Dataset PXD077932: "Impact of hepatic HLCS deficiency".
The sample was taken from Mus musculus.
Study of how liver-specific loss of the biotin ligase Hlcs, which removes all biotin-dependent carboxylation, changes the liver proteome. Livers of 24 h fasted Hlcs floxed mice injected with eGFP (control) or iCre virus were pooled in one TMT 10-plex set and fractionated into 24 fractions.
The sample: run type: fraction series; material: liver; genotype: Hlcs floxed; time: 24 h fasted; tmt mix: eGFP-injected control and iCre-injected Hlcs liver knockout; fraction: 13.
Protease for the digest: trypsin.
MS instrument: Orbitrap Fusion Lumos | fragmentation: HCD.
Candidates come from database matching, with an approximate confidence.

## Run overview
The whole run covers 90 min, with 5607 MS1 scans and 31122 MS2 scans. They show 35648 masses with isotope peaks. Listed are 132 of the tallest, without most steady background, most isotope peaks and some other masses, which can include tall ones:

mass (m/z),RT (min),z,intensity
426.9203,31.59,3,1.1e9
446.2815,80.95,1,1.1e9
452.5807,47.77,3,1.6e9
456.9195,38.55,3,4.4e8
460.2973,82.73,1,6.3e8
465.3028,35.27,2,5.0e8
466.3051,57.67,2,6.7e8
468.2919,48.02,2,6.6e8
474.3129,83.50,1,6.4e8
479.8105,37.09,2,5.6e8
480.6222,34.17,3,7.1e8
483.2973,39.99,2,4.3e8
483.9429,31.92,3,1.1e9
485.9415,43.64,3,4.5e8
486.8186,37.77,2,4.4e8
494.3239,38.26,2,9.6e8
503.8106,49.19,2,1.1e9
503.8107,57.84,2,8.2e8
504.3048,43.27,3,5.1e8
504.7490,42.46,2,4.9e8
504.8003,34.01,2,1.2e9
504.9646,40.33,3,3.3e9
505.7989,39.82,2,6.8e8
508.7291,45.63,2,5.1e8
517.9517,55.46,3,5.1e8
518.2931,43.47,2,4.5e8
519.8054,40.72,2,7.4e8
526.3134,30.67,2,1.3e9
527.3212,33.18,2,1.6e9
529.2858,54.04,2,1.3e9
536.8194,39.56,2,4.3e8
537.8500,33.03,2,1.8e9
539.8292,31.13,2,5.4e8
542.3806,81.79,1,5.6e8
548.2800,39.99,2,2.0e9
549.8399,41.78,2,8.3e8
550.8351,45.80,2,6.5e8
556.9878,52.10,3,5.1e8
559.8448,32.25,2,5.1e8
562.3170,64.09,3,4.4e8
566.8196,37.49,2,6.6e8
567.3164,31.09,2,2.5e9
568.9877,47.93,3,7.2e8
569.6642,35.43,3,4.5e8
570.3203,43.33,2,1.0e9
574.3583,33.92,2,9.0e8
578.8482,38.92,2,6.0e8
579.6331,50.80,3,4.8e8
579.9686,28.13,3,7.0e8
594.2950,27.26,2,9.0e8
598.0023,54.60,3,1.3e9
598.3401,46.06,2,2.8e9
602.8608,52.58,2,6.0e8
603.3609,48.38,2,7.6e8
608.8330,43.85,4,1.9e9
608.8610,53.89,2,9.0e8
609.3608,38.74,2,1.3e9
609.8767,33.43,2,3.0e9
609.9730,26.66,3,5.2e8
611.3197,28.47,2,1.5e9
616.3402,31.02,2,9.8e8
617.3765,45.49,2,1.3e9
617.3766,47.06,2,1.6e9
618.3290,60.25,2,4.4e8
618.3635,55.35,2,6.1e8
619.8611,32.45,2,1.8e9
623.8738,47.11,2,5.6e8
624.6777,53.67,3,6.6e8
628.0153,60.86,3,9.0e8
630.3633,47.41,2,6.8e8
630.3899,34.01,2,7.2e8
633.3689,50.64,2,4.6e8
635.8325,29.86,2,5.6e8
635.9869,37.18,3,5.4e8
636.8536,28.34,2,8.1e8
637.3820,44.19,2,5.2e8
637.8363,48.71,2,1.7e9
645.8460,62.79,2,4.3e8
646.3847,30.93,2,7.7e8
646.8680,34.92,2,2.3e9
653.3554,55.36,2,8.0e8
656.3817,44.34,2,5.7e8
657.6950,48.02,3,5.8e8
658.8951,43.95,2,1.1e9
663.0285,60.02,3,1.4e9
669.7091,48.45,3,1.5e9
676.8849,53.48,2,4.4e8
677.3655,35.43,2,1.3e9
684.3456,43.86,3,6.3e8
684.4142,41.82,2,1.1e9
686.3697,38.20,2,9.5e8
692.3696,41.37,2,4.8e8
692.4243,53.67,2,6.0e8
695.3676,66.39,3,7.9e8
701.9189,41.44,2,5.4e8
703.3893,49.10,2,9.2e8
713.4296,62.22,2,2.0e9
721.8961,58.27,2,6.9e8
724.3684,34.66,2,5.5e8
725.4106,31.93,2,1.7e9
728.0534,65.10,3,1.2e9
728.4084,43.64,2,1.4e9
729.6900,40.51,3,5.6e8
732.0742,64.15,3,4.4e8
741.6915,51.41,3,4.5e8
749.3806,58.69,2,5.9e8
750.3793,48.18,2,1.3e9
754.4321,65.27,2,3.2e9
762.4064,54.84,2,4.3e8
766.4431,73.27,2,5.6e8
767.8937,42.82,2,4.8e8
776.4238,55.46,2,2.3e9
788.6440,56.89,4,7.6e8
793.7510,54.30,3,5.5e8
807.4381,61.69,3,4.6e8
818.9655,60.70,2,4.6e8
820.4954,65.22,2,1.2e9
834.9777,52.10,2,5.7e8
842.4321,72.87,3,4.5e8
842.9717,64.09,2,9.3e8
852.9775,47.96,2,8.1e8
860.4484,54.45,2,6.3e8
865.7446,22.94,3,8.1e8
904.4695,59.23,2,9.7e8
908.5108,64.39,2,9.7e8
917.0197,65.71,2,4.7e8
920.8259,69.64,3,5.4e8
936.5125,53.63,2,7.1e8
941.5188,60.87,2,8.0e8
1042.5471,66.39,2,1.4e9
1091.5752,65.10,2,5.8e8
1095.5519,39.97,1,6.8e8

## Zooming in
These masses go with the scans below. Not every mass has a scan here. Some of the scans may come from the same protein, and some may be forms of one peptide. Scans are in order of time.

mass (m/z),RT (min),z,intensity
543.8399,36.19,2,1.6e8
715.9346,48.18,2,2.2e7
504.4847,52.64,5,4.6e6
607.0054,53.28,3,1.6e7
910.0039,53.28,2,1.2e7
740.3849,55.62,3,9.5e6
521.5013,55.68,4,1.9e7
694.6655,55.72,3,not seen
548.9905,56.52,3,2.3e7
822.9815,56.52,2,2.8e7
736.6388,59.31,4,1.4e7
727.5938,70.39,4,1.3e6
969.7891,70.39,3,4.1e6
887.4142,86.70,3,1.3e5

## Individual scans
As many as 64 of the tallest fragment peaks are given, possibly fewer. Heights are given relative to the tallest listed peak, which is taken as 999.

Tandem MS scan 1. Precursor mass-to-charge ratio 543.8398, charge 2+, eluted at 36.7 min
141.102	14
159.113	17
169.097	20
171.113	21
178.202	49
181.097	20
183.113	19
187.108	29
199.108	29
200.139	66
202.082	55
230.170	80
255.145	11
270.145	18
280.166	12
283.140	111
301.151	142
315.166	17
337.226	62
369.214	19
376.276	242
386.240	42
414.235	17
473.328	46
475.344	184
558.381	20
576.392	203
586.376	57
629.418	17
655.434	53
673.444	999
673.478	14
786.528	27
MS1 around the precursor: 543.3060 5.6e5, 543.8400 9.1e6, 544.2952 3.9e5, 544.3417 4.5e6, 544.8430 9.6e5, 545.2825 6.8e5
Assignment: VSNLPTVK[TMT6plex]
Confidence: 99%
Fragment annotation:
y(1)	376.276
y(2)	475.344
y(3)	576.392
y(4)	673.444
y(4)++	337.226
y(5)	786.528
b(2)	187.108
b(3)	301.151
b(4)	414.235
y(3)-H2O	558.381
y(4)-H2O	655.434
b(2)-H2O	169.097
b(3)-H2O	283.140
a(2)	159.113
a(4)	386.240
int. PT-CO	171.113
int. PT-H2O	181.097
int. PT	199.108
int. SN	202.082
int. SNL	315.166
cleaved tag	230.170

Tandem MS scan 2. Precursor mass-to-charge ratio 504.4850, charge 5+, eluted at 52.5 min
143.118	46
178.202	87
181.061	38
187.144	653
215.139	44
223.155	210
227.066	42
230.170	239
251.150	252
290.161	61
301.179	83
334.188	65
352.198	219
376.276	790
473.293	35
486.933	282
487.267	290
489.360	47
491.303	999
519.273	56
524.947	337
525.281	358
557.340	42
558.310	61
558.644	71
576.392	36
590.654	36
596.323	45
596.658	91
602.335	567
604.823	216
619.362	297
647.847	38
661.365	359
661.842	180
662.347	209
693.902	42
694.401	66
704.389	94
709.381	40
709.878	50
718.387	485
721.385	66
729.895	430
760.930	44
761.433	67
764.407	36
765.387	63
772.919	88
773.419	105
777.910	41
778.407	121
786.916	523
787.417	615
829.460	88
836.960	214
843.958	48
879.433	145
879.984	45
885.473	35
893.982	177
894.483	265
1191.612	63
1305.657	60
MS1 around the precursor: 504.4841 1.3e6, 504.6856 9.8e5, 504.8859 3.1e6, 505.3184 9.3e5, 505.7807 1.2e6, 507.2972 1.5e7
Assignment: TIHLSSIRPPRLEGDNIQDK[TMT6plex]
Confidence: 90%
Fragment annotation:
y(1)	376.276
y(2)	491.303
y(3)	619.362
b(2)	215.139
b(3)	352.198
b(15)++	836.960
b(15)+++	558.310
b(16)++	893.982
b(16)+++	596.323
y(2)-H2O	473.293
y(3)-NH3	602.335
y(3)-H2O++	301.179
y(5)-NH3	829.460
b(3)-H2O	334.188
b(16)-NH3++	885.473
a(2)	187.144
cleaved tag	230.170
b(15)+++ M+1	558.644
b(16)+++ M+1	596.658
b(16)++ M+1	894.483

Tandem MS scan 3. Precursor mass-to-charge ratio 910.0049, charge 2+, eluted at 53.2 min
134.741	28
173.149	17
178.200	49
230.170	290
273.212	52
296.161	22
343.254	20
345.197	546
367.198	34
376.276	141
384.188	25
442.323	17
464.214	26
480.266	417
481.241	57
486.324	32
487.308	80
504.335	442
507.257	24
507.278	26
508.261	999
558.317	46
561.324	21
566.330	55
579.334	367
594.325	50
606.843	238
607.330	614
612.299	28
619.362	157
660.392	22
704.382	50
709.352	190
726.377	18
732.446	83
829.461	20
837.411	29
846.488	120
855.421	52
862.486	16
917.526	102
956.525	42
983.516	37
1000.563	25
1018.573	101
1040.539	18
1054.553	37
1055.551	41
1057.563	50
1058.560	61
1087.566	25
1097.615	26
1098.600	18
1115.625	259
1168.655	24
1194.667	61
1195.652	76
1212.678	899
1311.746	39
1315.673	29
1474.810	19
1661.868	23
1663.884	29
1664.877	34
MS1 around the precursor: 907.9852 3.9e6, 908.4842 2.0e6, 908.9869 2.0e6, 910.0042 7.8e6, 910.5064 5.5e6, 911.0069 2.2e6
Assignment: [TMT6plex]-DYVPPTANLDQK[TMT6plex]
Confidence: 99%
Fragment annotation:
y(1)	376.276
y(2)	504.335
y(3)	619.362
y(4)	732.446
y(5)	846.488
y(6)	917.526
y(7)	1018.573
y(8)	1115.625
y(8)++	558.317
y(9)	1212.678
y(9)++	606.843
y(10)	1311.746
y(11)	1474.810
b(1)	345.197
b(2)	508.261
b(3)	607.330
b(4)	704.382
b(8)	1087.566
b(10)	1315.673
y(2)-H2O	486.324
y(2)-NH3	487.308
y(5)-NH3	829.461
y(7)-H2O	1000.563
y(8)-H2O	1097.615
y(8)-NH3	1098.600
y(9)-H2O	1194.667
y(9)-NH3	1195.652
a(2)	480.266
a(3)	579.334
int. PPT	296.161
int. PPTA	367.198
int. PTAN	384.188
int. PPTAN	481.241
int. PPTANL	594.325
int. PTANLD	612.299
cleaved tag	230.170

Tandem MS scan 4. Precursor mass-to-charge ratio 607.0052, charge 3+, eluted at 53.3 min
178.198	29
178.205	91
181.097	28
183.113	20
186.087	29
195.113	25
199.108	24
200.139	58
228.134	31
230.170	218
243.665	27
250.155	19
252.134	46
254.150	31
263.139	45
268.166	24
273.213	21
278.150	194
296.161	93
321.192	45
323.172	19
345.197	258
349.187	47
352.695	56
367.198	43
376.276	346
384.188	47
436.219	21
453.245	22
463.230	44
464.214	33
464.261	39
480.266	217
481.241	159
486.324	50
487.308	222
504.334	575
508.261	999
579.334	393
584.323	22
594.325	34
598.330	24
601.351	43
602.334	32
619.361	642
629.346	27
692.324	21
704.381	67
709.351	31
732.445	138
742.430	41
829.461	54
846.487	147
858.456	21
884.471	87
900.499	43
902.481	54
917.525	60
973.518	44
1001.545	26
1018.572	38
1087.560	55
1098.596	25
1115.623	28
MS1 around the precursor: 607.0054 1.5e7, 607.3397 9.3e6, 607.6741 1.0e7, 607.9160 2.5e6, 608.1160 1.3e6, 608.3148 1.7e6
Same neutral mass as scan 3, in a different charge state and at about the same time. Recurring here: scan 3's y(1), y(2), y(3), y(4), y(5), y(6), y(7) and y(8).
Assignment: [TMT6plex]-DYVPPTANLDQK[TMT6plex]
Confidence: 99%
Fragment annotation:
y(1)	376.276
y(2)	504.334
y(3)	619.361
y(4)	732.445
y(5)	846.487
y(6)	917.525
y(7)	1018.572
y(8)	1115.623
b(1)	345.197
b(2)	508.261
b(4)	704.381
b(6)	902.481
b(7)	973.518
b(8)	1087.560
y(2)-H2O	486.324
y(2)-NH3	487.308
y(3)-H2O	601.351
y(3)-NH3	602.334
y(5)-NH3	829.461
y(6)-NH3	900.499
y(7)-NH3	1001.545
y(8)-NH3	1098.596
y(9)-NH3++	598.330
b(6)-H2O	884.471
a(2)	480.266
a(3)	579.334
int. PT-H2O	181.097
int. AN	186.087
int. PP	195.113
int. PT	199.108
int. NL-CO	200.139
int. NL	228.134
int. YV	263.139
int. PPT-H2O	278.150
int. PPT	296.161
int. PPTA	367.198
int. PTAN	384.188
int. PPTAN	481.241
int. PPTANL	594.325
cleaved tag	230.170

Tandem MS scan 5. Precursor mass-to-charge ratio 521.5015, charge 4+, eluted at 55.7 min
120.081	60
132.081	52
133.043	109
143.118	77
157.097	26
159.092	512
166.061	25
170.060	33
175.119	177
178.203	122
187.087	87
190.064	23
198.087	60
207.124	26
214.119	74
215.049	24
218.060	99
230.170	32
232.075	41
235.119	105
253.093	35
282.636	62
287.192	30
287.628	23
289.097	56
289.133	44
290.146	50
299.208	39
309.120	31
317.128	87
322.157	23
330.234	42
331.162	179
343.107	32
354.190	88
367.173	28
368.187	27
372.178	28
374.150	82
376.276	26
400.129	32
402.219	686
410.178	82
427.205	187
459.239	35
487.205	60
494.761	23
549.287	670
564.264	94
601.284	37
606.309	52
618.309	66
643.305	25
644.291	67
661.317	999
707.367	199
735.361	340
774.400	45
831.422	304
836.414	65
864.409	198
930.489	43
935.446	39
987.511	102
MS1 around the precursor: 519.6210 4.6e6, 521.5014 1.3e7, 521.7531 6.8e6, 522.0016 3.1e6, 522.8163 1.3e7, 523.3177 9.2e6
Assignment: [TMT6plex]-GDFWEAC[Carbamidomethyl]GVGIPHHDR via the M+1 peak
Confidence: 99%
Fragment annotation:
y(1)	175.119
y(2)	290.146
y(3)	427.205
y(4)	564.264
y(4)++	282.636
y(5)	661.317
y(5)++	331.162
y(6)	774.400
y(7)	831.422
y(8)	930.489
y(9)	987.511
b(1)	287.192
b(2)	402.219
b(3)	549.287
b(4)	735.361
b(5)	864.409
b(6)	935.446
y(3)-NH3	410.178
y(5)-H2O	643.305
y(5)-NH3	644.291
y(5)-H2O++	322.157
y(11)-NH3++	601.284
a(4)	707.367
a(5)	836.414
int. GV	157.097
int. C[Carbamidomethyl]G-CO	190.064
int. PH-CO	207.124
int. GVG	214.119
int. C[Carbamidomethyl]G	218.060
int. AC[Carbamidomethyl]	232.075
int. PH	235.119
int. HD	253.093
int. AC[Carbamidomethyl]G	289.097
int. C[Carbamidomethyl]GV	317.128
int. PHH	372.178
int. C[Carbamidomethyl]GVG	374.150
int. PHHD	487.205
immonium F	120.081
immonium C(cam)	133.043
immonium W	159.092
cleaved tag	230.170

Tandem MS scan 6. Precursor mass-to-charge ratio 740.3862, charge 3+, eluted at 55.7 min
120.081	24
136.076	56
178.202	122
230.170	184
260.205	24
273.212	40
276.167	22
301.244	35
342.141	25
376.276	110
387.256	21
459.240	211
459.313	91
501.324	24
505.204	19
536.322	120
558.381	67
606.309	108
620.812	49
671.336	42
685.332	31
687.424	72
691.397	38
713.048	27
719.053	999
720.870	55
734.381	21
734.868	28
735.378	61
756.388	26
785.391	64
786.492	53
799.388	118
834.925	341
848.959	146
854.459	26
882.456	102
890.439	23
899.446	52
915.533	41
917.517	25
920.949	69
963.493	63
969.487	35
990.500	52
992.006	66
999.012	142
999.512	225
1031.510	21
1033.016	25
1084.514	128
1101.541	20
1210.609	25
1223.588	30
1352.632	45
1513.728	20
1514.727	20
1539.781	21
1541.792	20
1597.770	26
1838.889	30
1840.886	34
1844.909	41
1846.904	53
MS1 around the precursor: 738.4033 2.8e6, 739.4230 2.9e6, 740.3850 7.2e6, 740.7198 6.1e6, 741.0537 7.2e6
Assignment: [TMT6plex]-GGDFLYSDREVEVM[Oxidation]K[TMT6plex]
Confidence: 99%
Fragment annotation:
y(1)	376.276
b(3)	459.240
b(4)	606.309
b(6)	882.456
b(7)	969.487
b(8)	1084.514
b(9)++	620.812
b(10)++	685.332
b(11)++	734.868
b(12)	1597.770
b(12)++	799.388
y(2)-CH4SO	459.313
y(3)-CH4SO	558.381
y(4)-CH4SO	687.424
y(5)-CH4SO	786.492
y(6)-CH4SO	915.533
b(9)-NH3	1223.588
b(10)-NH3	1352.632
a(6)	854.459
parent-CH4SO+++	719.053
parent-H2O+++	734.381
immonium F	120.081
immonium Y	136.076
cleaved tag	230.170

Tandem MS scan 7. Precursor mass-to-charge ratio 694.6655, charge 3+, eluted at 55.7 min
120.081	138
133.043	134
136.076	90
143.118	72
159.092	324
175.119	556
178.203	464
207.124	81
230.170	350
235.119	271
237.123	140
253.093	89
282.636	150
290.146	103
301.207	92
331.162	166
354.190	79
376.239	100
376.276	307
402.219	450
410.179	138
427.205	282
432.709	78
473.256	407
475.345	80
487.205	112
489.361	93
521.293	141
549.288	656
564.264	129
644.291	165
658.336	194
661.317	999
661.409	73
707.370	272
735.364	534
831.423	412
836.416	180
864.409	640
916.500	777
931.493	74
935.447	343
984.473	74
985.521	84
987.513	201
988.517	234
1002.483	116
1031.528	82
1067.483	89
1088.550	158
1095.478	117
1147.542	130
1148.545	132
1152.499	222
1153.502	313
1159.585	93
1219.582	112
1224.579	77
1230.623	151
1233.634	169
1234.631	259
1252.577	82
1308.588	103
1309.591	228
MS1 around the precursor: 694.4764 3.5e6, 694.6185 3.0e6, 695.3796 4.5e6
Assignment: [TMT6plex]-GDFWEAC[Carbamidomethyl]GVGIPHHDR
Confidence: 99%
Fragment annotation:
y(1)	175.119
y(2)	290.146
y(3)	427.205
y(4)	564.264
y(4)++	282.636
y(5)	661.317
y(5)++	331.162
y(7)	831.423
y(9)	987.513
y(10)	1147.542
b(2)	402.219
b(3)	549.288
b(4)	735.364
b(5)	864.409
b(6)	935.447
b(7)	1095.478
b(8)	1152.499
b(10)	1308.588
y(3)-NH3	410.179
y(5)-NH3	644.291
a(3)	521.293
a(4)	707.370
a(5)	836.416
a(7)	1067.483
int. PH-CO	207.124
int. PH	235.119
int. HD	253.093
int. PHHD	487.205
immonium F	120.081
immonium C(cam)	133.043
immonium W	159.092
cleaved tag	230.170
y(9) M+1	988.517
y(10) M+1	1148.545
b(8) M+1	1153.502

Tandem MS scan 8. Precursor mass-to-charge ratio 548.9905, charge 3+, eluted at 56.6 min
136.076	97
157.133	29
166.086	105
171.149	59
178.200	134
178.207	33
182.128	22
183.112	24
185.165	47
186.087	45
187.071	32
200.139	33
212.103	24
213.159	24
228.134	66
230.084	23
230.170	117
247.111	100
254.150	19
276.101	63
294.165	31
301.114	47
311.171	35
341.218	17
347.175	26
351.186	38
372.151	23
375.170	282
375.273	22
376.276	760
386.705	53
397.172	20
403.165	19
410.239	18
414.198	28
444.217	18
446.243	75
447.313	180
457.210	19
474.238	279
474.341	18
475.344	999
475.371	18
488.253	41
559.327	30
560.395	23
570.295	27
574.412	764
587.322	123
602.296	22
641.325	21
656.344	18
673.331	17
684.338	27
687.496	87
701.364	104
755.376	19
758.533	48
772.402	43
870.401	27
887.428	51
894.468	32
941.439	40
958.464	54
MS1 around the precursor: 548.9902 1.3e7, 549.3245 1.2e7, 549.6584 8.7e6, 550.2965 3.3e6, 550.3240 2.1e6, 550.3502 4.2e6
Assignment: VM[Oxidation]QVLNADAIVVK[TMT6plex]
Confidence: 99%
Fragment annotation:
y(1)	376.276
y(2)	475.344
y(3)	574.412
y(4)	687.496
y(5)	758.533
b(2)	247.111
b(3)	375.170
b(4)	474.238
b(5)	587.322
b(6)	701.364
b(7)	772.402
b(8)	887.428
b(9)	958.464
b(2)-CH4SO	183.112
b(3)-CH4SO	311.171
b(4)-CH4SO	410.239
b(4)-NH3	457.210
b(5)-NH3	570.295
b(6)-NH3	684.338
b(7)-NH3	755.376
b(8)-NH3	870.401
b(9)-CH4SO	894.468
b(9)-NH3	941.439
a(3)	347.175
a(4)	446.243
a(5)	559.327
int. VL-CO	185.165
int. NA	186.087
int. AD	187.071
int. QV-CO	200.139
int. VL	213.159
int. QV	228.134
int. M[Oxidation]Q	276.101
int. NAD	301.114
int. QVL	341.218
int. NADA	372.151
int. LNAD	414.198
int. M[Oxidation]QVL	488.253
cleaved tag	230.170

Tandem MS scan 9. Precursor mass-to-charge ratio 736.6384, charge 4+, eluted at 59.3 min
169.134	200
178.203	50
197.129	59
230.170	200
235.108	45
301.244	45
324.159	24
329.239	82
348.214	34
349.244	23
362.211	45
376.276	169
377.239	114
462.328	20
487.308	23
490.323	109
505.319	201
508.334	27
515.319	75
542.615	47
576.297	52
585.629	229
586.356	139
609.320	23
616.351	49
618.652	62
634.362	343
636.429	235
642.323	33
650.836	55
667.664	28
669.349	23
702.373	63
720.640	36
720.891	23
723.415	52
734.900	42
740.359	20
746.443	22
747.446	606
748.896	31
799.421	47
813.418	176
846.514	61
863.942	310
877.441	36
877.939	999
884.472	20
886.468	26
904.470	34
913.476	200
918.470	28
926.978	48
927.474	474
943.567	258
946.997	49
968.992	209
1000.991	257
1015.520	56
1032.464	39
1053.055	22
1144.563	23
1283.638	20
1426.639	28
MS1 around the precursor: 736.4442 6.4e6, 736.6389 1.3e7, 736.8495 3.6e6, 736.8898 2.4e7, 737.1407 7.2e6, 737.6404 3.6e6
Assignment: [TMT6plex]-VWAHYEERPVEEVM[Oxidation]PVLEEK[TMT6plex]
Confidence: 99%
Fragment annotation:
y(1)	376.276
y(2)	505.319
y(3)	634.362
y(4)	747.446
y(5)	846.514
y(6)	943.567
b(1)	329.239
b(2)	515.319
b(3)	586.356
b(4)	723.415
b(4)++	362.211
b(6)	1015.520
b(7)	1144.563
b(8)++	650.836
b(10)++	748.896
b(11)++	813.418
b(11)+++	542.615
b(12)++	877.939
b(12)+++	585.629
b(13)++	927.474
b(13)+++	618.652
b(14)++	1000.991
b(14)+++	667.664
y(2)-H2O	487.308
y(3)-H2O	616.351
b(8)-NH3	1283.638
b(8)-NH3++	642.323
b(13)-H2O++	918.470
a(1)	301.244
parent-CH4SO++++	720.640
int. PV-CO	169.134
int. PV	197.129
cleaved tag	230.170
parent-CH4SO++++ M+1	720.891

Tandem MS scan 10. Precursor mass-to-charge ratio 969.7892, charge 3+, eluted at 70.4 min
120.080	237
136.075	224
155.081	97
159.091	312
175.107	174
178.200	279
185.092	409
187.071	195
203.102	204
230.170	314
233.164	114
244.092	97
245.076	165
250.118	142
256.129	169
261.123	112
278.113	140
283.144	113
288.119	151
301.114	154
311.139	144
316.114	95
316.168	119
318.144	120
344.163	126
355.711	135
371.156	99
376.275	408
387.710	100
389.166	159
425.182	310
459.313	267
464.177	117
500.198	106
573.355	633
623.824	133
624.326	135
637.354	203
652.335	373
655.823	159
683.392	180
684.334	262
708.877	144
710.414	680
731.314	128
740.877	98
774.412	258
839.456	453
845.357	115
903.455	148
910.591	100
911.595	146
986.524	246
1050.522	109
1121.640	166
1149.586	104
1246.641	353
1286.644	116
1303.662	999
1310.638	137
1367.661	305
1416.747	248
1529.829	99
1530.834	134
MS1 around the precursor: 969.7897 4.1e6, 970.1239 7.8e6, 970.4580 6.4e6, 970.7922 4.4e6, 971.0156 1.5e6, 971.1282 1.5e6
Assignment: TTADEWGENYFLIGPYFEHNM[Oxidation]K[TMT6plex]
Confidence: 90%
Fragment annotation:
y(1)	376.275
y(3)	637.354
y(4)	774.412
y(4)++	387.710
y(5)	903.455
y(6)	1050.522
y(8)	1310.638
y(8)++	655.823
y(9)	1367.661
y(9)++	684.334
y(10)++	740.877
b(2)	203.102
b(4)	389.166
y(2)-CH4SO	459.313
y(3)-CH4SO	573.355
y(4)-CH4SO	710.414
y(4)-CH4SO++	355.711
y(5)-CH4SO	839.456
y(6)-CH4SO	986.524
y(7)-CH4SO	1149.586
y(8)-CH4SO	1246.641
y(8)-CH4SO++	623.824
y(9)-CH4SO	1303.662
y(9)-CH4SO++	652.335
y(10)-CH4SO	1416.747
y(10)-CH4SO++	708.877
y(11)-CH4SO	1529.829
b(2)-H2O	185.092
b(3)-H2O	256.129
b(4)-H2O	371.156
b(5)-H2O	500.198
a(2)	175.107
int. TAD	288.119
int. GEN	301.114
int. ADE	316.114
int. GPY	318.144
int. NYF	425.182
int. GENY	464.177
immonium F	120.080
immonium Y	136.075
immonium W	159.091
cleaved tag	230.170
y(8)-CH4SO++ M+1	624.326
y(11)-CH4SO M+1	1530.834

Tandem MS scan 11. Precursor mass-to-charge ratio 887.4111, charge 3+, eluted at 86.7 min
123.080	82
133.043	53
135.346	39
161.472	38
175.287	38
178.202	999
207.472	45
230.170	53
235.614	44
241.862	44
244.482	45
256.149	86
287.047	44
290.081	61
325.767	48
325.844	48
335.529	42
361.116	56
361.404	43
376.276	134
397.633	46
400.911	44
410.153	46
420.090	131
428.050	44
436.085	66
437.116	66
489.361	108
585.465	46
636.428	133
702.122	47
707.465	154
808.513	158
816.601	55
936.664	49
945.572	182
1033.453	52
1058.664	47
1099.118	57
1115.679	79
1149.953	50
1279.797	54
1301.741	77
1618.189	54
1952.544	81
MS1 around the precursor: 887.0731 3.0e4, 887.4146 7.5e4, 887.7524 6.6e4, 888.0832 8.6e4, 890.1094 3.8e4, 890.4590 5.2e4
Assignment: none found

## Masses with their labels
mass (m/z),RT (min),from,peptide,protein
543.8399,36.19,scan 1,VSNLPTVK[TMT6plex],Gsta3
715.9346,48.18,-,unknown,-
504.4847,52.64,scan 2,TIHLSSIRPPRLEGDNIQDK[TMT6plex],Snd1
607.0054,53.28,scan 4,[TMT6plex]-DYVPPTANLDQK[TMT6plex],Snd1
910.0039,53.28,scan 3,[TMT6plex]-DYVPPTANLDQK[TMT6plex],Snd1
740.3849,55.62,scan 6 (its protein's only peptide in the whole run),[TMT6plex]-GGDFLYSDREVEVM[Oxidation]K[TMT6plex],Cutc (rests on one peptide)
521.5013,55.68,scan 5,[TMT6plex]-GDFWEAC[Carbamidomethyl]GVGIPHHDR via the M+1 peak,Gys2
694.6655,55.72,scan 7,[TMT6plex]-GDFWEAC[Carbamidomethyl]GVGIPHHDR,Gys2
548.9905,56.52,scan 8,VM[Oxidation]QVLNADAIVVK[TMT6plex],Snd1
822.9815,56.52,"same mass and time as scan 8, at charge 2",VM[Oxidation]QVLNADAIVVK[TMT6plex],Snd1
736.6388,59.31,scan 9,[TMT6plex]-VWAHYEERPVEEVM[Oxidation]PVLEEK[TMT6plex],Snd1
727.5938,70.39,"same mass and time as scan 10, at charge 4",TTADEWGENYFLIGPYFEHNM[Oxidation]K[TMT6plex],Gys2
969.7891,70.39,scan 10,TTADEWGENYFLIGPYFEHNM[Oxidation]K[TMT6plex],Gys2
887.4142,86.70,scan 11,unknown,-

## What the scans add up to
- Scans 2, 3, 4, 8 and 9: 4 peptides of Staphylococcal nuclease domain-containing protein 1 (Snd1, Q78PY7). These scans cover residues 328-339, 347-359, 367-386 and 657-676 of its 910 residues.
- Scans 5, 7 and 10: 2 peptides of Glycogen [starch] synthase, liver (Gys2, Q8VCB3). These scans cover residues 54-75 and 132-147 of its 704 residues.